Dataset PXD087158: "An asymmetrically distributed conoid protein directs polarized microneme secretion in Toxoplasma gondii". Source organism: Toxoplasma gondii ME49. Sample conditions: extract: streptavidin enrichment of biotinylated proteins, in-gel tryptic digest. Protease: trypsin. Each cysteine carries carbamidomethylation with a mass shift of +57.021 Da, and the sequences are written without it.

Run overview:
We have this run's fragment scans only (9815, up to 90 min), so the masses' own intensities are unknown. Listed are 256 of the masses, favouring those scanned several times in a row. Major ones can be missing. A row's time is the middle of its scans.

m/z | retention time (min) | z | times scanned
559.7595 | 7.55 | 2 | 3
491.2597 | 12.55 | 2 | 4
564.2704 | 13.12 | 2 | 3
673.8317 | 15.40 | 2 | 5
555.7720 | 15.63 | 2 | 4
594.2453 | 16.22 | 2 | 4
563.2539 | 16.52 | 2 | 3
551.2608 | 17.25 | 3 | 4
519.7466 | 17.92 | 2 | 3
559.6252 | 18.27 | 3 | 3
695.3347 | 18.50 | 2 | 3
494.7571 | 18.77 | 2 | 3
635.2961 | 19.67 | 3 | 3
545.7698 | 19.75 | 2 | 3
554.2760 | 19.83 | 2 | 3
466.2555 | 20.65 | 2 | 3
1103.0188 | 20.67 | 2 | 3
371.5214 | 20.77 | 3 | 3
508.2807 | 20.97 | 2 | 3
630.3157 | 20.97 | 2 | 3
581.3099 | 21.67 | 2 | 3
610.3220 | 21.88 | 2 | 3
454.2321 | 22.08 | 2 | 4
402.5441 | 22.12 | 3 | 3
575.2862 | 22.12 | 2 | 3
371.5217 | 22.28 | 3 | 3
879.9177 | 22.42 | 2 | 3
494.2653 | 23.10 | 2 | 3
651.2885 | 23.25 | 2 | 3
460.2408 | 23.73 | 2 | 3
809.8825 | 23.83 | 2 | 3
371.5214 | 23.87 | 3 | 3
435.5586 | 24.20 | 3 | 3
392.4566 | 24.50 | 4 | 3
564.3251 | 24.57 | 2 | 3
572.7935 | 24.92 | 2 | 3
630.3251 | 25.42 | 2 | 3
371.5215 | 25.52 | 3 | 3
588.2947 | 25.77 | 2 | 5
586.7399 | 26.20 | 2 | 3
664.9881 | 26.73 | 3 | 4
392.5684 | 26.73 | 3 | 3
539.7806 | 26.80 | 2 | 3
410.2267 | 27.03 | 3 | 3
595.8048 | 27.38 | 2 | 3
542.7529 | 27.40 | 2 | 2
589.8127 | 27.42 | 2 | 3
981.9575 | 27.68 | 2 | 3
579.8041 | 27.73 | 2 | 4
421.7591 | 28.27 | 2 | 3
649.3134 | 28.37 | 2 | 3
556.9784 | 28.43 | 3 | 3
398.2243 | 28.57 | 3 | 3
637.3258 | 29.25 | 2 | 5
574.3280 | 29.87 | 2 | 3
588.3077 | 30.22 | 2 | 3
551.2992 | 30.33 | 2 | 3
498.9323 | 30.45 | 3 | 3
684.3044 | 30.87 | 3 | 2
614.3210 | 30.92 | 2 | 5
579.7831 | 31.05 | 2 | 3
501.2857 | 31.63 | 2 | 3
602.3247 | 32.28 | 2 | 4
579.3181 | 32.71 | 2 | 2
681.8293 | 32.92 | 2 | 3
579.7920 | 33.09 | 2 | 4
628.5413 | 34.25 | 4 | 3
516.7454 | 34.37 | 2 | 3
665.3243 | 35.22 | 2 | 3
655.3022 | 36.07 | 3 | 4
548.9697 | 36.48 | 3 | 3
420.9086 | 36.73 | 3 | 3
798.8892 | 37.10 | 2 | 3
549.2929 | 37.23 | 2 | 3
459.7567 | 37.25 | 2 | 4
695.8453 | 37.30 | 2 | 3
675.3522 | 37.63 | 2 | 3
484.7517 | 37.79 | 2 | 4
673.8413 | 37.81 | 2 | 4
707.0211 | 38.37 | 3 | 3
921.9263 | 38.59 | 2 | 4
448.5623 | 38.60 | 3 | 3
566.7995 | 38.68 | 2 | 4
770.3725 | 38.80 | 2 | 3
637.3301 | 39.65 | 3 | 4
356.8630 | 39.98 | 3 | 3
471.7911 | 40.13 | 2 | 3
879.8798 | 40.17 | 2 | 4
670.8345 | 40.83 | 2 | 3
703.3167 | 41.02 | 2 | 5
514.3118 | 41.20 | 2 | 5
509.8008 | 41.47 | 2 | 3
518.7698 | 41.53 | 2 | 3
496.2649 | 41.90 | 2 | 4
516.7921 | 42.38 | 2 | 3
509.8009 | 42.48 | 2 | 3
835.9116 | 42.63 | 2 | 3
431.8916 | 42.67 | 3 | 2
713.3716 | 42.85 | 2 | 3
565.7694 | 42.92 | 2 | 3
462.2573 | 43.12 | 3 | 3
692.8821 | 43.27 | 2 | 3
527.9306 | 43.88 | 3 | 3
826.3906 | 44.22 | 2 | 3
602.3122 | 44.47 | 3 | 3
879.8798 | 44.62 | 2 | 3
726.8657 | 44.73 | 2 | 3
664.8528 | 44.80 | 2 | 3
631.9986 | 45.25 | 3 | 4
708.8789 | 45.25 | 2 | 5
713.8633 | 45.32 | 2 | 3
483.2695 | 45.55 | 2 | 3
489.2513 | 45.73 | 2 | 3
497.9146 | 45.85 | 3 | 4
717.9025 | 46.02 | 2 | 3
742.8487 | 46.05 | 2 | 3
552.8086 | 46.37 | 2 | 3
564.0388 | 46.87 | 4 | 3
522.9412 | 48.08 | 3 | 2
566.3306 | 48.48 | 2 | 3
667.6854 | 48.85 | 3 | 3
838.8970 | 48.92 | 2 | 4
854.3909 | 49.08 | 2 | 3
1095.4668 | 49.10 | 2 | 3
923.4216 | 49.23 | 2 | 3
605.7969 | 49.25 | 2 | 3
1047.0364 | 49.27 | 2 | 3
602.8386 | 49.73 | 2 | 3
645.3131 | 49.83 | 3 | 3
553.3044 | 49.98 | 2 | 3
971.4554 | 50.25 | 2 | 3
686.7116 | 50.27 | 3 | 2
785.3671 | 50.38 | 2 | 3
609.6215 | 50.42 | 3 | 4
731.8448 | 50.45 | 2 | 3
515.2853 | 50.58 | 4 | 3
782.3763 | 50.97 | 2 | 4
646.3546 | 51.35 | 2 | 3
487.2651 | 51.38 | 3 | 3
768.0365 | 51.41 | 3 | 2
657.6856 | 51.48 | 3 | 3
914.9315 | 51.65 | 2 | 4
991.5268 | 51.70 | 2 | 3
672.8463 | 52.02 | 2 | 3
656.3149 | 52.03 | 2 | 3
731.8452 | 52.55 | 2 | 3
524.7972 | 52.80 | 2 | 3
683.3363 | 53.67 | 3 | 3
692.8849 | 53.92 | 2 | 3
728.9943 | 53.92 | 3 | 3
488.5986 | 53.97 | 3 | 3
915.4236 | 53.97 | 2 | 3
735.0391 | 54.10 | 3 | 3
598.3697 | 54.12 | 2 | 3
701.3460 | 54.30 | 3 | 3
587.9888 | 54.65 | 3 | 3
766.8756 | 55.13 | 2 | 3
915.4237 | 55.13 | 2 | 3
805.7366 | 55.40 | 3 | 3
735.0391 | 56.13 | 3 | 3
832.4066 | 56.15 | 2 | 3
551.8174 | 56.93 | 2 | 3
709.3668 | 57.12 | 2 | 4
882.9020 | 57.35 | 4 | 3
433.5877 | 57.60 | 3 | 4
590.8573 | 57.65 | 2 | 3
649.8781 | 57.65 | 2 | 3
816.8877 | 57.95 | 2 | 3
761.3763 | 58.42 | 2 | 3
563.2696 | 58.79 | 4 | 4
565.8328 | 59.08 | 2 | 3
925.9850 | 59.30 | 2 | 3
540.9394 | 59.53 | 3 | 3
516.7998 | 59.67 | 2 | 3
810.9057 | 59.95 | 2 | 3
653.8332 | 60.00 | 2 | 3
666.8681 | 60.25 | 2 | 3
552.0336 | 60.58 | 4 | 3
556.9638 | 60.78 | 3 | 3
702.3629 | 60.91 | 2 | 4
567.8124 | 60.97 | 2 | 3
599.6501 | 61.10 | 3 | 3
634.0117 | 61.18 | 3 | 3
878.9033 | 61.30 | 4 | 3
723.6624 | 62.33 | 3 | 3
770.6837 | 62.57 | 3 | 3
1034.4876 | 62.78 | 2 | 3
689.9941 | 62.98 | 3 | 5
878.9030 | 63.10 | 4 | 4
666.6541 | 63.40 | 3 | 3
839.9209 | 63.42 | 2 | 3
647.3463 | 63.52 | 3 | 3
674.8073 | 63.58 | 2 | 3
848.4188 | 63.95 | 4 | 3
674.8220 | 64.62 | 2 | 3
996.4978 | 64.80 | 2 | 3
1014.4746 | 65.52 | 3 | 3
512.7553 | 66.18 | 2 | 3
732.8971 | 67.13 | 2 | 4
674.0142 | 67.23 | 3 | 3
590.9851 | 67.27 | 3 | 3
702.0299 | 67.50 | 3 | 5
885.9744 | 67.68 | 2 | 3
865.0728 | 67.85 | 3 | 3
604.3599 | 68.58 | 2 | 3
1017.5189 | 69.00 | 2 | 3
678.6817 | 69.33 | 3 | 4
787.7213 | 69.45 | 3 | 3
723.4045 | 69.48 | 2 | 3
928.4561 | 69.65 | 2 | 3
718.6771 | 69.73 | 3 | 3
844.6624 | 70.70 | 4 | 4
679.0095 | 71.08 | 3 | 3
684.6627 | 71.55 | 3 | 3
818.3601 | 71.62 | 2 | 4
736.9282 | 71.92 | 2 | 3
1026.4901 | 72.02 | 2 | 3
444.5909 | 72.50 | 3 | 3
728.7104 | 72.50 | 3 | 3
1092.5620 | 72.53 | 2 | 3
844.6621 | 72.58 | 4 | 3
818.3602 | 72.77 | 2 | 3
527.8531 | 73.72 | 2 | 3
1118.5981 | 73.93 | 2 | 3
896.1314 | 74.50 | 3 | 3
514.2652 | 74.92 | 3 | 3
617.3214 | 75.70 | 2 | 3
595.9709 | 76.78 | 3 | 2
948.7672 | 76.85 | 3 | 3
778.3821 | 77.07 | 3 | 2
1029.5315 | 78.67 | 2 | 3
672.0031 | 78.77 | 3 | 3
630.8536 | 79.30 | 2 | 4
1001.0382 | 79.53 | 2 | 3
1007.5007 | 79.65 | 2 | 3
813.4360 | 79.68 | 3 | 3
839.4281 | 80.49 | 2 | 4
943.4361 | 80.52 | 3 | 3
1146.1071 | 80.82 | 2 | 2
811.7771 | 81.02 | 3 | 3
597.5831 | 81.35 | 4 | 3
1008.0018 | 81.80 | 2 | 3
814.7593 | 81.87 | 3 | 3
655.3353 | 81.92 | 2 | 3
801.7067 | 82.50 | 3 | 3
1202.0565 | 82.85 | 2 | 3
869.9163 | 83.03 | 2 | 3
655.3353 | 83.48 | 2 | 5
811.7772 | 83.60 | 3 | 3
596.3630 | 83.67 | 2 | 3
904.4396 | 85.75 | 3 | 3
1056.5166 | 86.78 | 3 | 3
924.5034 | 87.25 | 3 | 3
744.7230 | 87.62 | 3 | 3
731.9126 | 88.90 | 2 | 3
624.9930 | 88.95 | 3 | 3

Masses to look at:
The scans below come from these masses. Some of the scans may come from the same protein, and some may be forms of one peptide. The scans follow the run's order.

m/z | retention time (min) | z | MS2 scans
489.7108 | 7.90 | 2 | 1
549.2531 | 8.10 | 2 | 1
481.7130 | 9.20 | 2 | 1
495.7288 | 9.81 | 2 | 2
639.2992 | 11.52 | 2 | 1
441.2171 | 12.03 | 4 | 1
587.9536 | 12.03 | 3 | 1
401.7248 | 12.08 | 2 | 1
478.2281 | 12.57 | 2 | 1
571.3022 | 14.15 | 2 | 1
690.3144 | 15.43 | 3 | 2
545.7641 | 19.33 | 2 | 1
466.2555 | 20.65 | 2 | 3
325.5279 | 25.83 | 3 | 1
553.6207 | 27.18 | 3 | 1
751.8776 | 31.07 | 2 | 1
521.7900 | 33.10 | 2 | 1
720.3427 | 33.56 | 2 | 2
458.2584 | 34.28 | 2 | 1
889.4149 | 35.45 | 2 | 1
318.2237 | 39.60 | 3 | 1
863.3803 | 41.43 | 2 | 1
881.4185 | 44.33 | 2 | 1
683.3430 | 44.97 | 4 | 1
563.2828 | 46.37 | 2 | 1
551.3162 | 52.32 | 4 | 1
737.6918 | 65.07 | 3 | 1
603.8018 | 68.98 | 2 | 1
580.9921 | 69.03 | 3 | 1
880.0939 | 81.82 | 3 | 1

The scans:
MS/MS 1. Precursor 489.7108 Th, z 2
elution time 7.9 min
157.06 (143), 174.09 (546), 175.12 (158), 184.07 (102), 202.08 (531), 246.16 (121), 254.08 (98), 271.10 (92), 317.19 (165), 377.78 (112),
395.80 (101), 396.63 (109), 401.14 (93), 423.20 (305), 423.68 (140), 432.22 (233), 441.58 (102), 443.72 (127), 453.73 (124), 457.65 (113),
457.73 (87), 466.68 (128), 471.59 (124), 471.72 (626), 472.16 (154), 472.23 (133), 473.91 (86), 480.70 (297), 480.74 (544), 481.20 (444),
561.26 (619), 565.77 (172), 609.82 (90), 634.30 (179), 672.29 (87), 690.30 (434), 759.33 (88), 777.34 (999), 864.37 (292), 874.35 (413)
Fragment assignments: 175.12 -> y1; 246.16 -> y2; 317.19 -> y3; 432.22 -> y4; 561.26 -> y5; 690.30 -> y6; 777.34 -> y7; 864.37 -> y8; 202.08 -> b2; 672.29 -> y6-H2O; 759.33 -> y7-H2O; 423.68 -> y8-H2O^2; 184.07 -> b2-H2O; 271.10 -> b3-H2O; 174.09 -> a2; 481.20 -> precursor-NH3^2
Top candidate: NSSEEDAAR (confidence 99%)
Source protein: AP2 domain transcription factor AP2XII-1 (AP2XII1, S8EQW3)

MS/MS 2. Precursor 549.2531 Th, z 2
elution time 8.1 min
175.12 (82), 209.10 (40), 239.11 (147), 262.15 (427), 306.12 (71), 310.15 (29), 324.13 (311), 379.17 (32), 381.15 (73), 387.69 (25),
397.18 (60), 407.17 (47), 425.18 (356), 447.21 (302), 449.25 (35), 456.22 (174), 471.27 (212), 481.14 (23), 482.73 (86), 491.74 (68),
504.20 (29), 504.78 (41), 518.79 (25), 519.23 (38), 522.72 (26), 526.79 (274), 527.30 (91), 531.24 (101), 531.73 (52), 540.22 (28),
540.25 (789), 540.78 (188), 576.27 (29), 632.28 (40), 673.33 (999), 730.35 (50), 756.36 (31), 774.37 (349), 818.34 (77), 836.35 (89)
Fragment assignments: 175.12 -> y1; 262.15 -> y2; 576.27 -> y5; 673.33 -> y6; 774.37 -> y7; 387.69 -> y7^2; 456.22 -> y8^2; 491.74 -> y9^2; 324.13 -> b3; 425.18 -> b4; 836.35 -> b8; 756.36 -> y7-H2O; 447.21 -> y8-H2O^2; 482.73 -> y9-H2O^2; 306.12 -> b3-H2O; 407.17 -> b4-H2O; 818.34 -> b8-H2O; 397.18 -> a4; 540.25 -> precursor-H2O^2; 209.10 -> internal AH; 239.11 -> internal HT; 310.15 -> internal AHT
Top candidate: DAHTPAQDSR (confidence 99%)
Source protein: AP2 domain transcription factor AP2XII-1 (AP2XII1, S8EQW3)

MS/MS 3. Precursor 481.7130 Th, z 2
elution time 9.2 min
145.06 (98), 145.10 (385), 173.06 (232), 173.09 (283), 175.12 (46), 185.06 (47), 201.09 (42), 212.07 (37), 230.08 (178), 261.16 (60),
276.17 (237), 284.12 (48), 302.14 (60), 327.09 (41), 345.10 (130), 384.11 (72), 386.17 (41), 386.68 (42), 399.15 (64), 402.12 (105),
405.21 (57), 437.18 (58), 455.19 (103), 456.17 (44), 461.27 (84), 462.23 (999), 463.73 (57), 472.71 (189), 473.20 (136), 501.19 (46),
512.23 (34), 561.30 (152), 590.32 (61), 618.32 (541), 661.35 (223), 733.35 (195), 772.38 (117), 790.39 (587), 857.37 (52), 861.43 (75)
Fragment assignments: 175.12 -> y1; 276.17 -> y2; 405.21 -> y3; 462.23 -> y4; 561.30 -> y5; 618.32 -> y6; 733.35 -> y7; 173.06 -> b2; 230.08 -> b3; 345.10 -> b4; 402.12 -> b5; 501.19 -> b6; 386.68 -> y8-H2O^2; 212.07 -> b3-H2O; 327.09 -> b4-H2O; 384.11 -> b5-H2O; 145.06 -> a2; 472.71 -> precursor-H2O^2; 473.20 -> precursor-NH3^2
Top candidate: DGGDGVGETR (confidence 99%)
Source protein: AP2 domain transcription factor AP2XII-1 (AP2XII1, S8EQW3)

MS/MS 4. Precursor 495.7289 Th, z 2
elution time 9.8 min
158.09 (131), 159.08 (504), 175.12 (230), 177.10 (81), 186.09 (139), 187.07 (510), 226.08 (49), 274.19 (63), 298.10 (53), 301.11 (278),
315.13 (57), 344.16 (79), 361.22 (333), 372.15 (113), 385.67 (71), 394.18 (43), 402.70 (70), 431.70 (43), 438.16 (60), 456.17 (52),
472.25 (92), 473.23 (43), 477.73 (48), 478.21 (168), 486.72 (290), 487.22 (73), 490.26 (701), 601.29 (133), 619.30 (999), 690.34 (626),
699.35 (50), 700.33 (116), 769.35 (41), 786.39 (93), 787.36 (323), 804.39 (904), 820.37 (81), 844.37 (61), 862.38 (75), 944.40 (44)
Fragment assignments: 175.12 -> y1; 274.19 -> y2; 361.22 -> y3; 490.26 -> y4; 619.30 -> y5; 690.34 -> y6; 804.39 -> y7; 402.70 -> y7^2; 187.07 -> b2; 301.11 -> b3; 372.15 -> b4; 158.09 -> y1-NH3; 472.25 -> y4-H2O; 601.29 -> y5-H2O; 787.36 -> y7-NH3; 394.18 -> y7-NH3^2; 159.08 -> a2; 344.16 -> a4; 486.72 -> precursor-H2O^2; 487.22 -> precursor-NH3^2; 186.09 -> internal NA; 315.13 -> internal ENA
Top candidate: GENAEESVR (confidence 99%)
Source protein: AP2 domain transcription factor AP2XII-1 (AP2XII1, S8EQW3)

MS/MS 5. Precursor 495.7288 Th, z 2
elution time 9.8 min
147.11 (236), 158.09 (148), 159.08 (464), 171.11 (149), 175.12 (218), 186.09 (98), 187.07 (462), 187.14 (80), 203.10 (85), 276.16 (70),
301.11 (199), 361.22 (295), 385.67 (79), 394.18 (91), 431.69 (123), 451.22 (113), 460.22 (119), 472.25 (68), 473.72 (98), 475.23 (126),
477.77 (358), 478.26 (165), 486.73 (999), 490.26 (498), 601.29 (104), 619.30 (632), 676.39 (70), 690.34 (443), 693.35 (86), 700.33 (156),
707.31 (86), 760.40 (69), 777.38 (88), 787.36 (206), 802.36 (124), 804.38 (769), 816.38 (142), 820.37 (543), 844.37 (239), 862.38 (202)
Same precursor as scan 4 and at about the same time. The peaks in common include that scan's b2, b3, y1, y3, y4, y5, y6 and y7.
Fragment assignments: 175.12 -> y1; 361.22 -> y3; 490.26 -> y4; 619.30 -> y5; 690.34 -> y6; 804.38 -> y7; 187.07 -> b2; 301.11 -> b3; 158.09 -> y1-NH3; 472.25 -> y4-H2O; 601.29 -> y5-H2O; 787.36 -> y7-NH3; 394.18 -> y7-NH3^2; 159.08 -> a2; 186.09 -> internal NA
Top candidate: GENAEESVR (confidence 99%)
Source protein: AP2 domain transcription factor AP2XII-1 (AP2XII1, S8EQW3)

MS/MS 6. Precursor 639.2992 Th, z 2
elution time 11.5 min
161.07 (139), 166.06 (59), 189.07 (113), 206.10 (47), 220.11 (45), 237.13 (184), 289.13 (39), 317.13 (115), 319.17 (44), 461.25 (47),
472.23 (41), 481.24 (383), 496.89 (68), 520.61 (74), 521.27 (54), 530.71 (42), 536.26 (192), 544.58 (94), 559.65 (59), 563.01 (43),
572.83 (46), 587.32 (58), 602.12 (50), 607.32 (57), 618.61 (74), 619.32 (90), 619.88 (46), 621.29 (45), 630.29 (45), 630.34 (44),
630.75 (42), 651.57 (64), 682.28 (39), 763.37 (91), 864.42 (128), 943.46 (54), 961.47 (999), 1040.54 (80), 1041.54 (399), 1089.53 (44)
Fragment assignments: 319.17 -> y3; 461.25 -> y5; 619.32 -> y7; 763.37 -> y9; 864.42 -> y10; 961.47 -> y11; 481.24 -> y11^2; 1089.53 -> y12; 189.07 -> b2; 317.13 -> b3; 943.46 -> y11-H2O; 472.23 -> y11-H2O^2; 536.26 -> y12-H2O^2; 161.07 -> a2; 289.13 -> a3; 630.29 -> precursor-H2O^2
Top candidate: GMQPTGSSAAAGSR (confidence 99%)
Source protein: Transmembrane protein (TGME49_293320, S8GVI5)

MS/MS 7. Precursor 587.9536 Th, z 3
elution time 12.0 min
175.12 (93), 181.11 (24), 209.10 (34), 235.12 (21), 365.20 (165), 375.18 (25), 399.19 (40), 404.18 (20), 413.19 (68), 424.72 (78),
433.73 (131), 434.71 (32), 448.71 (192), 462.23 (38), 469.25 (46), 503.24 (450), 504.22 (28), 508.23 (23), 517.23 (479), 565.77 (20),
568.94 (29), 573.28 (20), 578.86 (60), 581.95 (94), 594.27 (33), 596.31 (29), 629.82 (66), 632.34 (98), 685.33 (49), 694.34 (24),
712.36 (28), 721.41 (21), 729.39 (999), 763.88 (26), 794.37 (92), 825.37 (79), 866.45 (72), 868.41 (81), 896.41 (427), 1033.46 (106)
Fragment assignments: 175.12 -> y1; 462.23 -> y4; 632.34 -> y6; 729.39 -> y7; 365.20 -> y7^2; 866.45 -> y8; 433.73 -> y8^2; 469.25 -> y9^2; 629.82 -> y12^2; 375.18 -> b3; 504.22 -> b4; 825.37 -> b7; 413.19 -> b7^2; 896.41 -> b8; 448.71 -> b8^2; 1033.46 -> b9; 517.23 -> b9^2; 565.77 -> b10^2; 594.27 -> b11^2; 794.37 -> b15^2; 712.36 -> y7-NH3; 424.72 -> y8-H2O^2; 763.88 -> y14-NH3^2; 404.18 -> b7-H2O^2; 508.23 -> b9-H2O^2; 685.33 -> b13-H2O^2; 868.41 -> a8; 581.95 -> precursor-H2O^3; 181.11 -> internal HA-CO; 209.10 -> internal HA; 235.12 -> internal HP
Top candidate: SMREPSHAHPGLSAER (confidence 99%)
Source protein: AP2 domain transcription factor AP2XII-1 (AP2XII1, S8EQW3)

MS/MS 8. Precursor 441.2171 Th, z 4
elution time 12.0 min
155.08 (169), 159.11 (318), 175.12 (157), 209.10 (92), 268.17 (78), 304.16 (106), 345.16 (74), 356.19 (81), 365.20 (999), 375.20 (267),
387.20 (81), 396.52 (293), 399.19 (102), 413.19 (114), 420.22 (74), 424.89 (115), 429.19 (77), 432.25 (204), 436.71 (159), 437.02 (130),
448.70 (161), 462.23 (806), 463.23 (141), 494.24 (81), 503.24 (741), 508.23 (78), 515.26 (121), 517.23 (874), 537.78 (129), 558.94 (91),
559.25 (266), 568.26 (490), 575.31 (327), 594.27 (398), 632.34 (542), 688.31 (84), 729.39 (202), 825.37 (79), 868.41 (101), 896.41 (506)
Same neutral mass as scan 7, in a different charge state and at about the same time. The peaks in common include that scan's b8, b9^2, b11^2, y1, y4, y6, y7 and y7^2.
Fragment assignments: 175.12 -> y1; 304.16 -> y2; 375.20 -> y3; 462.23 -> y4; 575.31 -> y5; 632.34 -> y6; 729.39 -> y7; 365.20 -> y7^2; 537.78 -> y10^2; 420.22 -> y12^3; 515.26 -> y14^3; 558.94 -> y15^3; 688.31 -> b6; 825.37 -> b7; 413.19 -> b7^2; 896.41 -> b8; 517.23 -> b9^2; 345.16 -> b9^3; 594.27 -> b11^2; 396.52 -> b11^3; 463.23 -> b13^3; 508.23 -> b9-H2O^2; 868.41 -> a8; 436.71 -> precursor-H2O^4; 155.08 -> internal PG; 209.10 -> internal HA; 268.17 -> internal PGL
Top candidate: SMREPSHAHPGLSAER (confidence 99%)
Source protein: AP2 domain transcription factor AP2XII-1 (AP2XII1, S8EQW3)

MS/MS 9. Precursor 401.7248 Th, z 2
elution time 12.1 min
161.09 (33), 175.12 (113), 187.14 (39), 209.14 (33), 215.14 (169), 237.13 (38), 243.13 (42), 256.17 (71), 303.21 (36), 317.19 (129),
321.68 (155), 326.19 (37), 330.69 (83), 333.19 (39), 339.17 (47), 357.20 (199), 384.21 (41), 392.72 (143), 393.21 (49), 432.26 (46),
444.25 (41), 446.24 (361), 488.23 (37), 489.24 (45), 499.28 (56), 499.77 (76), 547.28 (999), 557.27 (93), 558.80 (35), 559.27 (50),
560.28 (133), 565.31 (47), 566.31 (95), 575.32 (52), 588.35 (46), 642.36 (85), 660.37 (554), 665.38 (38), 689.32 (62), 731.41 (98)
Fragment assignments: 175.12 -> y1; 317.19 -> y3; 446.24 -> y4; 547.28 -> y5; 660.37 -> y6; 330.69 -> y6^2; 731.41 -> y7; 256.17 -> b3; 642.36 -> y6-H2O; 321.68 -> y6-H2O^2; 357.20 -> y7-H2O^2; 392.72 -> precursor-H2O^2; 187.14 -> internal LT-CO; 215.14 -> internal LT
Top candidate: AALTEAAR (confidence 99%)
Source protein: Transmembrane protein (TGME49_293320, S8GVI5)

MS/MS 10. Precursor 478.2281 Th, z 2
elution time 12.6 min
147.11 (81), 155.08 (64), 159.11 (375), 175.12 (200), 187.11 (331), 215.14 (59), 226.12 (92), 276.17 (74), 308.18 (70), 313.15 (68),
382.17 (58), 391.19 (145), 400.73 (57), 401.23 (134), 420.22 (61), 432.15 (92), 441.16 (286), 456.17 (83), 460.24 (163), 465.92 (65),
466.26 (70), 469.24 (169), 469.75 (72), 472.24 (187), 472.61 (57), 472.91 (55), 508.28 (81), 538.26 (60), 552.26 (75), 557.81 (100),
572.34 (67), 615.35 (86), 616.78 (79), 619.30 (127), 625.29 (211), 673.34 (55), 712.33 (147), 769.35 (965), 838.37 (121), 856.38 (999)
Fragment assignments: 175.12 -> y1; 391.19 -> y3; 538.26 -> y4; 625.29 -> y5; 313.15 -> y5^2; 712.33 -> y6; 769.35 -> y7; 856.38 -> y8; 187.11 -> b2; 838.37 -> y8-H2O; 226.12 -> b3-H2O; 159.11 -> a2
Top candidate: VSGSSFSER (confidence 99%)
Source protein: Transmembrane protein (TGME49_293320, S8GVI5)

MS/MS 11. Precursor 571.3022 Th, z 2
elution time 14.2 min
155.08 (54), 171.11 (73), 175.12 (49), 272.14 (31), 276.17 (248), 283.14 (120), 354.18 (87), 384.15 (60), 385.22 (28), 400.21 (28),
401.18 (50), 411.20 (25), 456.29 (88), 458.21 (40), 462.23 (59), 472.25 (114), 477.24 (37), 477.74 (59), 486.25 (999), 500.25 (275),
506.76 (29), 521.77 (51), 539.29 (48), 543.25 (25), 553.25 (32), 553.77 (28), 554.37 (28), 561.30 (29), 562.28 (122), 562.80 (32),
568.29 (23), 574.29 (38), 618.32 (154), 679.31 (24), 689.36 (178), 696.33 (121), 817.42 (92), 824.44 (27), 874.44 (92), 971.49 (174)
Fragment assignments: 175.12 -> y1; 276.17 -> y2; 462.23 -> y4; 561.30 -> y5; 618.32 -> y6; 689.36 -> y7; 817.42 -> y8; 874.44 -> y9; 971.49 -> y10; 486.25 -> y10^2; 521.77 -> y11^2; 171.11 -> b2; 400.21 -> y8-H2O^2; 477.24 -> y10-H2O^2; 477.74 -> y10-NH3^2; 155.08 -> internal PG; 283.14 -> internal PGQ; 354.18 -> internal APGQ; 411.20 -> internal PGQAG
Top candidate: VAPGQAGVADTR (confidence 99%)
Source protein: Transmembrane protein (TGME49_293320, S8GVI5)

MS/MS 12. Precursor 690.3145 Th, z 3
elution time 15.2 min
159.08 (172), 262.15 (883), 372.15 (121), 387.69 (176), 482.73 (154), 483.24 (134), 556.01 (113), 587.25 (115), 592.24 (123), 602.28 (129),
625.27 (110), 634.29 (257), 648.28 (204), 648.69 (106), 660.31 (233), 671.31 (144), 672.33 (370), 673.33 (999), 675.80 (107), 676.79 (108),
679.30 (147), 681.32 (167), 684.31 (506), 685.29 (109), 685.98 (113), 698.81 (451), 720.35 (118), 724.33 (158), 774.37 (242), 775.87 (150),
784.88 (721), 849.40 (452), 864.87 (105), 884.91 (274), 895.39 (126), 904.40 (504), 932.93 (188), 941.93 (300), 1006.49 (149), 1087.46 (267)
Compared with scan 2, the neutral mass is about 971.43 Da heavier. Shared peaks include scan 2's y2, y6, y7 and y7^2. Shifted by that mass, divided by the ion's charge: scan 2's y8^2 to 941.93 (y17^2 here).
Fragment assignments: 262.15 -> y2; 673.33 -> y6; 774.37 -> y7; 387.69 -> y7^2; 720.35 -> y13^2; 784.88 -> y14^2; 849.40 -> y15^2; 884.91 -> y16^2; 941.93 -> y17^2; 671.31 -> y18^3; 372.15 -> b4; 1087.46 -> b10; 648.28 -> b12^2; 698.81 -> b13^2; 904.40 -> b17^2; 482.73 -> y9-H2O^2; 775.87 -> y14-H2O^2; 932.93 -> y17-H2O^2; 895.39 -> b17-H2O^2; 159.08 -> a2; 684.31 -> precursor-H2O^3
Top candidate: GENAEESVRDAHTPAQDSR (confidence 99%)
Source protein: AP2 domain transcription factor AP2XII-1 (AP2XII1, S8EQW3)

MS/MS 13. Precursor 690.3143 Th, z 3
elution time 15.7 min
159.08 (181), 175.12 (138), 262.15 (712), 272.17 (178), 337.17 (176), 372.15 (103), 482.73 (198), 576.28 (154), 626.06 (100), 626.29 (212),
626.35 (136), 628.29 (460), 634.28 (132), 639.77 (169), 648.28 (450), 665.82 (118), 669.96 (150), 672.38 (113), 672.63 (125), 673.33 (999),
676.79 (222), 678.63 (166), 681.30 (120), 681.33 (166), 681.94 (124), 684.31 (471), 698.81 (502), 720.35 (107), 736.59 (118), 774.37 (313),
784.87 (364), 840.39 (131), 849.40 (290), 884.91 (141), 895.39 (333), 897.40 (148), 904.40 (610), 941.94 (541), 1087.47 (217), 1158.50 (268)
Same precursor as scan 12. The peaks in common include that scan's y2, y6, y7, y13^2, y14^2, y15^2, y16^2 and y17^2.
Fragment assignments: 175.12 -> y1; 262.15 -> y2; 576.28 -> y5; 673.33 -> y6; 337.17 -> y6^2; 774.37 -> y7; 720.35 -> y13^2; 784.87 -> y14^2; 849.40 -> y15^2; 884.91 -> y16^2; 941.94 -> y17^2; 628.29 -> y17^3; 372.15 -> b4; 1087.47 -> b10; 1158.50 -> b11; 648.28 -> b12^2; 698.81 -> b13^2; 904.40 -> b17^2; 482.73 -> y9-H2O^2; 840.39 -> y15-H2O^2; 639.77 -> b12-NH3^2; 895.39 -> b17-H2O^2; 159.08 -> a2; 684.31 -> precursor-H2O^3
Top candidate: GENAEESVRDAHTPAQDSR (confidence 99%)
Source protein: AP2 domain transcription factor AP2XII-1 (AP2XII1, S8EQW3)

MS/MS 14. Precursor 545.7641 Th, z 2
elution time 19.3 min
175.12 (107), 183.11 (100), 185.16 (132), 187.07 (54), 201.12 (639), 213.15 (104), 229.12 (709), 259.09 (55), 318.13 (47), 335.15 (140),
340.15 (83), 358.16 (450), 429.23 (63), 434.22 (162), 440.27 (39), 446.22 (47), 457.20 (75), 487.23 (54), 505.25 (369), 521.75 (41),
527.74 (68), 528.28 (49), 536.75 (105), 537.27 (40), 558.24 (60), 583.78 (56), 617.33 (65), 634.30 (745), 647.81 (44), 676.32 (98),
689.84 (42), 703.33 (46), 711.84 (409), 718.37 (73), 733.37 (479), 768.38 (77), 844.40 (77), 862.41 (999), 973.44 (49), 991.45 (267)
Fragment assignments: 175.12 -> y1; 335.15 -> y2; 434.22 -> y3; 505.25 -> y4; 634.30 -> y5; 733.37 -> y6; 862.41 -> y7; 991.45 -> y8; 229.12 -> b2; 358.16 -> b3; 844.40 -> y7-H2O; 973.44 -> y8-H2O; 340.15 -> b3-H2O; 201.12 -> a2; 259.09 -> internal EE
Top candidate: VEEVEAVCR (confidence 99%)
Source protein: AP2 domain transcription factor AP2XII-1 (AP2XII1, S8EQW3)

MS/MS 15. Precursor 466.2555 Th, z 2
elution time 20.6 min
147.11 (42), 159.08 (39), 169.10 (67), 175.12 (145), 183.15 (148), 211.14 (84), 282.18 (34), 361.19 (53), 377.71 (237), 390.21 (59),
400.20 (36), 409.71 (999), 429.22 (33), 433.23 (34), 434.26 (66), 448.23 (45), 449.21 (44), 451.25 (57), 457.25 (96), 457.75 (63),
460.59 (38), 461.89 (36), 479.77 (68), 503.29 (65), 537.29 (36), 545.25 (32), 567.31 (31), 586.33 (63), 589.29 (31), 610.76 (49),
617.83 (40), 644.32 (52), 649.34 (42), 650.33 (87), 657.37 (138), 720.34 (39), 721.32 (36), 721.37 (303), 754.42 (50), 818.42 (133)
Fragment assignments: 175.12 -> y1; 390.21 -> y4; 503.29 -> y5; 650.33 -> y6; 721.37 -> y7; 361.19 -> y7^2; 818.42 -> y8; 409.71 -> y8^2; 211.14 -> b2; 282.18 -> b3; 429.22 -> b4; 586.33 -> y6-CH4SO; 657.37 -> y7-CH4SO; 754.42 -> y8-CH4SO; 377.71 -> y8-CH4SO^2; 183.15 -> a2; 434.26 -> precursor-CH4SO^2; 457.25 -> precursor-H2O^2; 169.10 -> internal PA
Top candidate: LPAM(+15.99)LSGAR (confidence 99%)
Source protein: AP2 domain transcription factor AP2XII-1 (AP2XII1, S8EQW3)

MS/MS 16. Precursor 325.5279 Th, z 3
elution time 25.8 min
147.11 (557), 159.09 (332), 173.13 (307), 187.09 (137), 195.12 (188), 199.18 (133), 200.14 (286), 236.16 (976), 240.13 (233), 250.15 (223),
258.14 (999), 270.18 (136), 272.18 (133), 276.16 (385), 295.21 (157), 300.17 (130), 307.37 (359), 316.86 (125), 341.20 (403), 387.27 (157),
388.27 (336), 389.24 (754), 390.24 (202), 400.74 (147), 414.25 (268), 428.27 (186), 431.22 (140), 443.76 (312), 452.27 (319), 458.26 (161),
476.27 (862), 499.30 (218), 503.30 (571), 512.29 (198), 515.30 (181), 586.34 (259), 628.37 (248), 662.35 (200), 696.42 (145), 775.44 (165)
Fragment assignments: 147.11 -> y1; 276.16 -> y2; 389.24 -> y3; 195.12 -> y3^2; 476.27 -> y4; 662.35 -> y5; 775.44 -> y6; 452.27 -> y7^2; 200.14 -> b2; 499.30 -> b4; 250.15 -> b4^2; 586.34 -> b5; 258.14 -> y2-H2O; 458.26 -> y4-H2O; 443.76 -> y7-NH3^2; 295.21 -> b3-H2O; 272.18 -> internal LW-CO; 300.17 -> internal LW; 428.27 -> internal KLW; 515.30 -> internal KLWS; 159.09 -> W immonium
Top candidate: AKLWSIEK (confidence 99%)
Source protein: AP2 domain transcription factor AP2XII-1 (AP2XII1, S8EQW3)

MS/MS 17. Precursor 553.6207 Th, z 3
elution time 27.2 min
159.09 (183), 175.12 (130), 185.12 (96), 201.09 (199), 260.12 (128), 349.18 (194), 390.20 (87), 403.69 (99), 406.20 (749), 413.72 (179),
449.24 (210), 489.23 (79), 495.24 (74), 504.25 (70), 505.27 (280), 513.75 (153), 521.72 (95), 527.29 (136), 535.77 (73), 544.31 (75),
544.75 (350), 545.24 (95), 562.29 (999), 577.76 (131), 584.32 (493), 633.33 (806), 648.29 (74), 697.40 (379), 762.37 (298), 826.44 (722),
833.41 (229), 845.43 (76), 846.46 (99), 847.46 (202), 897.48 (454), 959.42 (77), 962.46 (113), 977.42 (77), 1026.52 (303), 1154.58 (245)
Fragment assignments: 175.12 -> y1; 349.18 -> y3; 406.20 -> y4; 505.27 -> y5; 562.29 -> y6; 633.33 -> y7; 762.37 -> y8; 833.41 -> y9; 962.46 -> y10; 527.29 -> b4; 584.32 -> b5; 697.40 -> b6; 826.44 -> b7; 413.72 -> b7^2; 897.48 -> b8; 449.24 -> b8^2; 1026.52 -> b9; 1154.58 -> b11
Top candidate: RLEQGLEAEAGVGSSR (confidence 99%)
Source protein: AP2 domain transcription factor AP2XII-1 (AP2XII1, S8EQW3)

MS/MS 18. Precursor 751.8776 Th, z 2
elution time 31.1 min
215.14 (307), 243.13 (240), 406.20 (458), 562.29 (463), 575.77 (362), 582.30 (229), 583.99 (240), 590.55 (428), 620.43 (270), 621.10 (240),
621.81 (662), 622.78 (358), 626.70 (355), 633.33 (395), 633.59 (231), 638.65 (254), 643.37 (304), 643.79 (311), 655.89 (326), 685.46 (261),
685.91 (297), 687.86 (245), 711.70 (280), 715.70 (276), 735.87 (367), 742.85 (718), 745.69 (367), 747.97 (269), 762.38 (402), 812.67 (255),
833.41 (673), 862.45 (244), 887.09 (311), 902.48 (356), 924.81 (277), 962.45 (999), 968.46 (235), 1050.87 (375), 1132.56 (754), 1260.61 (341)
Against scan 17, the neutral mass is about 156.10 Da lighter. The peaks in common include that scan's y4, y6, y7, y8, y9 and y10.
Fragment assignments: 406.20 -> y4; 562.29 -> y6; 633.33 -> y7; 762.38 -> y8; 833.41 -> y9; 962.45 -> y10; 1132.56 -> y12; 1260.61 -> y13; 243.13 -> b2; 621.81 -> y13-H2O^2; 215.14 -> a2
Top candidate: LEQGLEAEAGVGSSR (confidence 99%)
Source protein: AP2 domain transcription factor AP2XII-1 (AP2XII1, S8EQW3)

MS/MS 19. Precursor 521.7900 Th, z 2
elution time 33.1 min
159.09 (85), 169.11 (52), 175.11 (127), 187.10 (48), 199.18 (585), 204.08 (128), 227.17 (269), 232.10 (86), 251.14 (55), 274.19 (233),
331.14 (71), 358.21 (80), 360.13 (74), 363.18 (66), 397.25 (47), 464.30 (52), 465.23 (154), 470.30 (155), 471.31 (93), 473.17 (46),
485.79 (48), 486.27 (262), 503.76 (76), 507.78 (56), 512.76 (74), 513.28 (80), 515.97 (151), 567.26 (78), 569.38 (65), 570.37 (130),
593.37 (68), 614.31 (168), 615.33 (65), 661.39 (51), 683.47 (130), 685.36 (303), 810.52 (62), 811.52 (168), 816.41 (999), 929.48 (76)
Fragment assignments: 274.19 -> y2; 486.27 -> y4; 685.36 -> y6; 816.41 -> y7; 929.48 -> y8; 227.17 -> b2; 358.21 -> b3; 199.18 -> a2; 513.28 -> precursor-NH3^2; 331.14 -> internal MAQ
Top candidate: LIMAQPDVR (confidence 99%)
Source protein: Hsp70-Hsp90 organising protein (TGME49_252220, S8F7Q3)

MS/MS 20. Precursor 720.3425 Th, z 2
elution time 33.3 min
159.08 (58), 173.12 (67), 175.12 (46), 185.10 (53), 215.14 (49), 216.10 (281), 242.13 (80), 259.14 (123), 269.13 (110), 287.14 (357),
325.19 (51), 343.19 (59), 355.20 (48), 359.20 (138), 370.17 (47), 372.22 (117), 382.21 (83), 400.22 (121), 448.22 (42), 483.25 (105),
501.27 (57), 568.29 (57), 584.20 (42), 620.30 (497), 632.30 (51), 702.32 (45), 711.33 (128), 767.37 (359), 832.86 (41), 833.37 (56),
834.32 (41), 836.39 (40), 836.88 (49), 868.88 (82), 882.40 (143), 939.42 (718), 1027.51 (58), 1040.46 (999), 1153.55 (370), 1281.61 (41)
Fragment assignments: 175.12 -> y1; 620.30 -> y6; 767.37 -> y7; 882.40 -> y8; 939.42 -> y9; 1040.46 -> y10; 1153.55 -> y11; 1281.61 -> y13; 159.08 -> b2; 216.10 -> b3; 287.14 -> b4; 400.22 -> b5; 501.27 -> b6; 632.30 -> y13-H2O^2; 269.13 -> b4-H2O; 382.21 -> b5-H2O; 259.14 -> a4; 372.22 -> a5; 215.14 -> internal LT
Top candidate: SAGALTGDFPSSSSR (confidence 99%)
Source protein: AP2 domain transcription factor AP2XII-1 (AP2XII1, S8EQW3)

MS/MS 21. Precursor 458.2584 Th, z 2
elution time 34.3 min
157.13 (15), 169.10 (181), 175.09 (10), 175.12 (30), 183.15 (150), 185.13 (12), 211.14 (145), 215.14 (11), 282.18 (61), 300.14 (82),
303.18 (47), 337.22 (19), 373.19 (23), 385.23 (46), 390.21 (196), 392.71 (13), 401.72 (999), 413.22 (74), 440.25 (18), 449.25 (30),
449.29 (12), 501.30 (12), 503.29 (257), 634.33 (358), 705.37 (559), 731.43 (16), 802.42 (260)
Relative to scan 15, the neutral mass is about 15.99 Da lighter. Recurring here: scan 15's b2, b3, y1, y4 and y5. Moved by the same mass, divided by the ion's charge: that scan's b4 to 413.22, y6 to 634.33, y7 to 705.37, y8 to 802.42, y8^2 to 401.72.
Fragment assignments: 175.12 -> y1; 303.18 -> y3; 390.21 -> y4; 503.29 -> y5; 634.33 -> y6; 705.37 -> y7; 802.42 -> y8; 401.72 -> y8^2; 211.14 -> b2; 282.18 -> b3; 413.22 -> b4; 392.71 -> y8-H2O^2; 183.15 -> a2; 385.23 -> a4; 449.25 -> precursor-H2O^2; 169.10 -> internal PA; 300.14 -> internal PAM
Top candidate: LPAMLSGAR (confidence 99%)
Source protein: AP2 domain transcription factor AP2XII-1 (AP2XII1, S8EQW3)

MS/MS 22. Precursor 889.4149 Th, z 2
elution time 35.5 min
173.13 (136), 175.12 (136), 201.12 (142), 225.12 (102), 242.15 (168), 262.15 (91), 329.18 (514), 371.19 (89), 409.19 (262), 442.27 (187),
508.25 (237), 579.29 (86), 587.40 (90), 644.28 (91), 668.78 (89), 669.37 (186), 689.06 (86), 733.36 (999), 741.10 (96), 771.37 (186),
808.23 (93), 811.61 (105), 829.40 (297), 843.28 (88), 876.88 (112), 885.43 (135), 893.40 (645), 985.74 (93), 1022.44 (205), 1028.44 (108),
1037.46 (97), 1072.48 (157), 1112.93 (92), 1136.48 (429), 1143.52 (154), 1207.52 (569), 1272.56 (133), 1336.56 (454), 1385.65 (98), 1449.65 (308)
Fragment assignments: 175.12 -> y1; 262.15 -> y2; 409.19 -> y3; 508.25 -> y4; 579.29 -> y5; 733.36 -> y7; 893.40 -> y8; 1022.44 -> y9; 1136.48 -> y10; 1207.52 -> y11; 1336.56 -> y12; 668.78 -> y12^2; 1449.65 -> y13; 201.12 -> b2; 329.18 -> b3; 442.27 -> b4; 885.43 -> b8; 669.37 -> y7-CH4SO; 829.40 -> y8-CH4SO; 1072.48 -> y10-CH4SO; 1143.52 -> y11-CH4SO; 1272.56 -> y12-CH4SO; 1385.65 -> y13-CH4SO; 1028.44 -> b9-NH3; 173.13 -> a2; 242.15 -> internal LQ; 371.19 -> internal QLE
Top candidate: SLQLEANECPGAVM(+15.99)SR (confidence 99%)
Source protein: AP2 domain transcription factor AP2XII-1 (AP2XII1, S8EQW3)

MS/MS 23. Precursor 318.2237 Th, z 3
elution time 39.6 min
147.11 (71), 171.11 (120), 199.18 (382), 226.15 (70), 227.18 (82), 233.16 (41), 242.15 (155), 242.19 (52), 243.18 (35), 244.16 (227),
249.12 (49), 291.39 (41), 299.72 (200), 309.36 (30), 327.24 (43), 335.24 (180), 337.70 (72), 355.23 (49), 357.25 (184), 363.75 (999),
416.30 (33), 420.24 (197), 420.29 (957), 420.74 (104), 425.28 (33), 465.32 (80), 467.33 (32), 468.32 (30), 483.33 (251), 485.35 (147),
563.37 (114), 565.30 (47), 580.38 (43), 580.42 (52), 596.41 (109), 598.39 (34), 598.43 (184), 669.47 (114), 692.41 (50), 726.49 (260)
Fragment assignments: 147.11 -> y1; 244.16 -> y2; 357.25 -> y3; 485.35 -> y4; 243.18 -> y4^2; 598.43 -> y5; 299.72 -> y5^2; 669.47 -> y6; 335.24 -> y6^2; 726.49 -> y7; 363.75 -> y7^2; 420.29 -> y8^2; 227.18 -> b2; 355.23 -> b4; 468.32 -> b5; 596.41 -> b6; 226.15 -> y2-H2O; 467.33 -> y4-H2O; 199.18 -> a2; 327.24 -> a4; 171.11 -> internal LG; 242.15 -> internal LGA; 242.19 -> internal LK
Top candidate: LLGALKLPK (confidence 99%)
Source protein: Transmembrane protein (TGME49_293320, S8GVI5)

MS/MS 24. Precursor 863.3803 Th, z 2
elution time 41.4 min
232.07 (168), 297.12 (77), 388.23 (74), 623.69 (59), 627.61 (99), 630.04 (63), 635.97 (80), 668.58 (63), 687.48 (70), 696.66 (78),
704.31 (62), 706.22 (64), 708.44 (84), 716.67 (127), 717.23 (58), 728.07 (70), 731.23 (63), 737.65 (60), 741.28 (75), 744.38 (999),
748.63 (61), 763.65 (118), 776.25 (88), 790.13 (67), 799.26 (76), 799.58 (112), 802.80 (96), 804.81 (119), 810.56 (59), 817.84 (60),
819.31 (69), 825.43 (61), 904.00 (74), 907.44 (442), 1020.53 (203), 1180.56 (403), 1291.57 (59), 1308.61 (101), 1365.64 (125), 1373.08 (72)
Fragment assignments: 388.23 -> y3; 744.38 -> y6; 907.44 -> y7; 1020.53 -> y8; 1180.56 -> y9; 1308.61 -> y10; 1365.64 -> y11; 232.07 -> b2; 706.22 -> b6; 819.31 -> b7
Top candidate: ACEGQCLYPCVNVR (confidence 99%)
Source protein: Transmembrane protein (TGME49_293320, S8GVI5)

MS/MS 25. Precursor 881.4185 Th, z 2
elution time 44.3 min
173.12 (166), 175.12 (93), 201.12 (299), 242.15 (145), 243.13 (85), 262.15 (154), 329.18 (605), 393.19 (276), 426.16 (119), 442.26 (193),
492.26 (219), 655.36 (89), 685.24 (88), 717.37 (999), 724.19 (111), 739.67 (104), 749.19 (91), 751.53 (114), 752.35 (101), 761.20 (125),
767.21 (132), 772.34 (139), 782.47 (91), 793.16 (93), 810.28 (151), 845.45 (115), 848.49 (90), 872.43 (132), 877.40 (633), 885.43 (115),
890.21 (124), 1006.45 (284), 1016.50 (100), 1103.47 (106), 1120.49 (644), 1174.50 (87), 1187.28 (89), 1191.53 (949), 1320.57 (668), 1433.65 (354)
Against scan 22, this peptide measures about 15.99 Da lighter. Shared peaks include scan 22's b2, b3, b8, y1 and y2. Moved by the same mass: that scan's y3 to 393.19, y4 to 492.26, y7 to 717.37, y8 to 877.40, y9 to 1006.45.
Fragment assignments: 175.12 -> y1; 262.15 -> y2; 393.19 -> y3; 492.26 -> y4; 717.37 -> y7; 877.40 -> y8; 1006.45 -> y9; 1120.49 -> y10; 1191.53 -> y11; 1320.57 -> y12; 1433.65 -> y13; 201.12 -> b2; 329.18 -> b3; 885.43 -> b8; 1174.50 -> y11-NH3; 772.34 -> y14-H2O^2; 242.15 -> internal LQ
Top candidate: SLQLEANECPGAVMSR (confidence 99%)
Source protein: AP2 domain transcription factor AP2XII-1 (AP2XII1, S8EQW3)

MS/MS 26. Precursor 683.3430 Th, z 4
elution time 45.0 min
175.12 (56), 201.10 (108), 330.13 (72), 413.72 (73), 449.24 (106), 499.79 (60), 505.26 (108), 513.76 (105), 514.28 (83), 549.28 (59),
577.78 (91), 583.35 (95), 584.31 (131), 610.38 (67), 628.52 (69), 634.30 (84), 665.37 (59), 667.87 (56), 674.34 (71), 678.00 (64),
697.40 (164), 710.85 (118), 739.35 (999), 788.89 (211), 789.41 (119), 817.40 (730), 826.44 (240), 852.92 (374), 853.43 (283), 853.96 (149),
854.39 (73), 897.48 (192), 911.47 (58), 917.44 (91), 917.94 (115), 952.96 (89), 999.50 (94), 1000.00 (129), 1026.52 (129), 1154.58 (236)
Compared with scan 17, the neutral mass is about 1071.50 Da heavier. Shared peaks include that scan's b6, b7, b7^2, b8, b8^2, b9, b11 and y1.
Fragment assignments: 175.12 -> y1; 634.30 -> y5; 710.85 -> y12^2; 739.35 -> y13^2; 788.89 -> y14^2; 817.40 -> y15^2; 852.92 -> y16^2; 917.44 -> y17^2; 952.96 -> y18^2; 697.40 -> b6; 826.44 -> b7; 413.72 -> b7^2; 897.48 -> b8; 449.24 -> b8^2; 1026.52 -> b9; 513.76 -> b9^2; 549.28 -> b10^2; 1154.58 -> b11; 999.50 -> b19^2; 330.13 -> internal EAE; 917.94 -> y17^2+i; 1000.00 -> b19^2+i
Top candidate: RLEQGLEAEAGVGSSRVEEVEAVCR (confidence 99%)
Source protein: AP2 domain transcription factor AP2XII-1 (AP2XII1, S8EQW3)

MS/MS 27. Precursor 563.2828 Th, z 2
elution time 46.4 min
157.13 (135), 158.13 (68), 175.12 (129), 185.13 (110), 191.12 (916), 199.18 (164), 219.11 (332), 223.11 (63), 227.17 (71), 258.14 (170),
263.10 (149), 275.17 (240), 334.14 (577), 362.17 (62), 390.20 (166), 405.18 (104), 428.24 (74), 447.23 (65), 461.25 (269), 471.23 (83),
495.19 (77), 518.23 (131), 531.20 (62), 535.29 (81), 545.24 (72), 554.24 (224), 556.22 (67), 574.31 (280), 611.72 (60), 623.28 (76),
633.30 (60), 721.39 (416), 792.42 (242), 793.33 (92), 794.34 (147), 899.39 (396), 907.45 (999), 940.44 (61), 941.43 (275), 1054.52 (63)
Fragment assignments: 275.17 -> y2; 390.20 -> y3; 721.39 -> y6; 792.42 -> y7; 907.45 -> y8; 1054.52 -> y9; 219.11 -> b2; 334.14 -> b3; 405.18 -> b4; 258.14 -> y2-NH3; 191.12 -> a2; 263.10 -> internal FD; 447.23 -> internal DAFL
Top candidate: AFDAFLADQK (confidence 99%)
Source protein: AP2 domain transcription factor AP2XII-1 (AP2XII1, S8EQW3)

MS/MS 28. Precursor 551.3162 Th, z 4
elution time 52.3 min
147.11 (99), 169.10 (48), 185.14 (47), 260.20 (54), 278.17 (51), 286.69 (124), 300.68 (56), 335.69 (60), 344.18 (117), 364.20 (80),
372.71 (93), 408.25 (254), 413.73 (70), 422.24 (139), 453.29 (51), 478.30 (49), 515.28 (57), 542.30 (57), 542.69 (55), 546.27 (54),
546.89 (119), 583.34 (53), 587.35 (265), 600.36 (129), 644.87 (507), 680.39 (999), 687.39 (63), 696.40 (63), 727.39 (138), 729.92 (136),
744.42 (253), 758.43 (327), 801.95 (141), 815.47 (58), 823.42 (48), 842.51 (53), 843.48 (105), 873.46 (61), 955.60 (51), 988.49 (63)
Fragment assignments: 147.11 -> y1; 260.20 -> y2; 842.51 -> y7; 955.60 -> y8; 478.30 -> y8^2; 587.35 -> y10^2; 644.87 -> y11^2; 680.39 -> y12^2; 729.92 -> y13^2; 758.43 -> y14^2; 801.95 -> y15^2; 453.29 -> b4; 600.36 -> b5; 300.68 -> b5^2; 687.39 -> b6; 744.42 -> b7; 372.71 -> b7^2; 843.48 -> b8; 422.24 -> b8^2; 515.28 -> b10^2; 583.34 -> b5-NH3; 335.69 -> b6-NH3^2; 727.39 -> b7-NH3; 364.20 -> b7-NH3^2; 413.73 -> b8-NH3^2; 169.10 -> internal PA
Top candidate: KRPAFSGVADAFLERPVTLK (confidence 99%)
Source protein: AP2 domain transcription factor AP2XII-1 (AP2XII1, S8EQW3)

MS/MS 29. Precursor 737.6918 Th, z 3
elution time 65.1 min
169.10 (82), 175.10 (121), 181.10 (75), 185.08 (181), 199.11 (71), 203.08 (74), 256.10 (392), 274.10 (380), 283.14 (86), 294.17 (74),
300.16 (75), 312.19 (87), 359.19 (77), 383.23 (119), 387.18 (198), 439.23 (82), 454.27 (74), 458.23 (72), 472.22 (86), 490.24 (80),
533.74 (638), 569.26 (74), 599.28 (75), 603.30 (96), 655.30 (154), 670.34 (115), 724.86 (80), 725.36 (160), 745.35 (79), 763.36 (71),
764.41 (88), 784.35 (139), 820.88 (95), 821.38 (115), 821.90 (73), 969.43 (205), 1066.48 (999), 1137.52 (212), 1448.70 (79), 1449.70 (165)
Fragment assignments: 439.23 -> y3; 655.30 -> y5; 784.35 -> y6; 969.43 -> y8; 1066.48 -> y9; 533.74 -> y9^2; 1137.52 -> y10; 569.26 -> y10^2; 1448.70 -> y13; 670.34 -> y19^3; 274.10 -> b3; 387.18 -> b4; 458.23 -> b5; 763.36 -> b8; 745.35 -> b8-H2O; 359.19 -> a4; 181.10 -> internal PT-H2O; 199.11 -> internal PT; 283.14 -> internal PGQ; 312.19 -> internal PTL; 383.23 -> internal APTL
Top candidate: DSALASFAPTLAPGQESEYTR (confidence 99%)
Source protein: AP2 domain transcription factor AP2XII-1 (AP2XII1, S8EQW3)

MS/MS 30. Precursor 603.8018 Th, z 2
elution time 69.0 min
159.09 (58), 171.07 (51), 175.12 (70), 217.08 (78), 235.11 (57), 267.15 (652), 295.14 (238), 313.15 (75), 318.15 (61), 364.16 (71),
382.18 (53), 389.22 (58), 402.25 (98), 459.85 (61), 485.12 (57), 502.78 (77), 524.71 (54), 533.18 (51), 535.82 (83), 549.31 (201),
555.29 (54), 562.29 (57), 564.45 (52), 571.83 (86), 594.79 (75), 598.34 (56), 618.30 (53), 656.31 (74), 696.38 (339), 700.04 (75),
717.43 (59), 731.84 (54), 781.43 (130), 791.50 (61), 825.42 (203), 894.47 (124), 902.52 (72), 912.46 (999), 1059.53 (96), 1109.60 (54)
Fragment assignments: 175.12 -> y1; 402.25 -> y4; 549.31 -> y5; 696.38 -> y6; 825.42 -> y7; 912.46 -> y8; 1059.53 -> y9; 295.14 -> b2; 382.18 -> b3; 364.16 -> b3-H2O; 267.15 -> a2; 217.08 -> internal SE; 235.11 -> internal FS
Top candidate: FFSEFFAGVR (confidence 99%)
Source protein: Transmembrane protein (TGME49_293320, S8GVI5)

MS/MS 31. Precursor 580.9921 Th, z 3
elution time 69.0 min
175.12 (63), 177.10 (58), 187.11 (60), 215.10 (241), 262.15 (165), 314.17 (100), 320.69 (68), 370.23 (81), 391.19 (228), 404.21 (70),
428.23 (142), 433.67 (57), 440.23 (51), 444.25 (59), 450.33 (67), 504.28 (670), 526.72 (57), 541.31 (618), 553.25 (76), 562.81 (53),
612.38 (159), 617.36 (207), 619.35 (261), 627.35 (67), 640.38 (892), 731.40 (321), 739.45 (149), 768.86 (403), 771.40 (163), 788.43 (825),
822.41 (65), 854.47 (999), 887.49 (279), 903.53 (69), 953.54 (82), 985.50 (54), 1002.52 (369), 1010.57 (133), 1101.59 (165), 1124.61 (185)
Fragment assignments: 175.12 -> y1; 262.15 -> y2; 391.19 -> y3; 504.28 -> y4; 617.36 -> y5; 731.40 -> y6; 788.43 -> y7; 887.49 -> y8; 444.25 -> y8^2; 1002.52 -> y9; 1101.59 -> y10; 428.23 -> b4; 541.31 -> b5; 640.38 -> b6; 320.69 -> b6^2; 739.45 -> b7; 370.23 -> b7^2; 854.47 -> b8; 953.54 -> b9; 1010.57 -> b10; 1124.61 -> b11; 562.81 -> b11^2; 619.35 -> b12^2; 771.40 -> y7-NH3; 985.50 -> y9-NH3; 612.38 -> a6; 187.11 -> internal DV-CO; 215.10 -> internal DV; 314.17 -> internal VVD
Top candidate: RGDVLVVDVGNLLESR (confidence 99%)
Source protein: Transmembrane protein (TGME49_293320, S8GVI5)

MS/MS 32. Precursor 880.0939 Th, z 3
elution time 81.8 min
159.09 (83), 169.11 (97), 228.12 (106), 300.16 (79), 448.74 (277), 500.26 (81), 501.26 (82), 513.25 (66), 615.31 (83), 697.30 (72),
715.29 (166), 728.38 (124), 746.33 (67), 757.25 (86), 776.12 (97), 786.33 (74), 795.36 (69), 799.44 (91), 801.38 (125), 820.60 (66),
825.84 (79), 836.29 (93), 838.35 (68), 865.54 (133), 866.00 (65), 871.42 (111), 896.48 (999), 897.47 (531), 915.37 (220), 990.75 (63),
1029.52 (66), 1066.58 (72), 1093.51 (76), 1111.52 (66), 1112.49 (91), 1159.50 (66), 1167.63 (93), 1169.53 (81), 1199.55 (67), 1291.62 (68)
Fragment assignments: 615.31 -> y5; 896.48 -> y8; 448.74 -> y8^2; 1167.63 -> y11; 715.29 -> b8; 786.33 -> b9; 915.37 -> b10
Top candidate: GGSDPDSVAEPVSLCTGIPALDDLPR (confidence 90%)
Source protein: Transmembrane protein (TGME49_293320, S8GVI5)

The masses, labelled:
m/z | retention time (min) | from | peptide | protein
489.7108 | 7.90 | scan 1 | NSSEEDAAR | AP2XII1
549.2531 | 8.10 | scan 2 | DAHTPAQDSR | AP2XII1
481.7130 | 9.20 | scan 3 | DGGDGVGETR | AP2XII1
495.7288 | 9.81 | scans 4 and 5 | GENAEESVR | AP2XII1
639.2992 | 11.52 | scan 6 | GMQPTGSSAAAGSR | Transmembrane protein (S8GVI5)
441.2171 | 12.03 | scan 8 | SMREPSHAHPGLSAER | AP2XII1
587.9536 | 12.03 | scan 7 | SMREPSHAHPGLSAER | AP2XII1
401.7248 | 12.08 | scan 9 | AALTEAAR | Transmembrane protein (S8GVI5)
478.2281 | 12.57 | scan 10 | VSGSSFSER | Transmembrane protein (S8GVI5)
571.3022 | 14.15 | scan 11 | VAPGQAGVADTR | Transmembrane protein (S8GVI5)
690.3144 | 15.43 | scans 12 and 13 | GENAEESVRDAHTPAQDSR | AP2XII1
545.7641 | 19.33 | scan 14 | VEEVEAVCR | AP2XII1
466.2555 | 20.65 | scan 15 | LPAM(+15.99)LSGAR | AP2XII1
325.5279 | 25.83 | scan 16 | AKLWSIEK | AP2XII1
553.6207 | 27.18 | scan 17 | RLEQGLEAEAGVGSSR | AP2XII1
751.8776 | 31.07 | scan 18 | LEQGLEAEAGVGSSR | AP2XII1
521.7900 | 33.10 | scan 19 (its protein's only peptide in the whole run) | LIMAQPDVR | Hsp70-Hsp90 organising protein (S8F7Q3) (rests on one peptide)
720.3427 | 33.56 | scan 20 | SAGALTGDFPSSSSR | AP2XII1
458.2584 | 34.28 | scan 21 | LPAMLSGAR | AP2XII1
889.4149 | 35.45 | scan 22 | SLQLEANECPGAVM(+15.99)SR | AP2XII1
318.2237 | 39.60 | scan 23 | LLGALKLPK | Transmembrane protein (S8GVI5)
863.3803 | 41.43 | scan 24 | ACEGQCLYPCVNVR | Transmembrane protein (S8GVI5)
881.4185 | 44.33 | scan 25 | SLQLEANECPGAVMSR | AP2XII1
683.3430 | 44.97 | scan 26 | RLEQGLEAEAGVGSSRVEEVEAVCR | AP2XII1
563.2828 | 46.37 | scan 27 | AFDAFLADQK | AP2XII1
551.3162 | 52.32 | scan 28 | KRPAFSGVADAFLERPVTLK | AP2XII1
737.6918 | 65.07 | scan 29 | DSALASFAPTLAPGQESEYTR | AP2XII1
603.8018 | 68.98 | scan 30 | FFSEFFAGVR | Transmembrane protein (S8GVI5)
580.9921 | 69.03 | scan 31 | RGDVLVVDVGNLLESR | Transmembrane protein (S8GVI5)
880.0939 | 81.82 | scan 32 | GGSDPDSVAEPVSLCTGIPALDDLPR | Transmembrane protein (S8GVI5)

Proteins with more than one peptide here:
- Scans 1, 2, 3, 4, 5, 7, 8, 12, 13, 14, 15, 16, 17, 18, 20, 21, 22, 25, 26, 27, 28 and 29: 17 peptides of AP2 domain transcription factor AP2XII-1 (AP2XII1, S8EQW3). These scans cover residues 18-27, 37-52, 98-151, 167-248 and 258-273 of its 2282 residues.
- Scans 6, 9, 10, 11, 23, 24, 30, 31 and 32: 9 peptides of Transmembrane protein (TGME49_293320, S8GVI5). These scans cover residues 282-291, 348-355, 852-874, 1055-1080, 1094-1109, 1375-1383, 1731-1742 and 1762-1775 of its 1857 residues.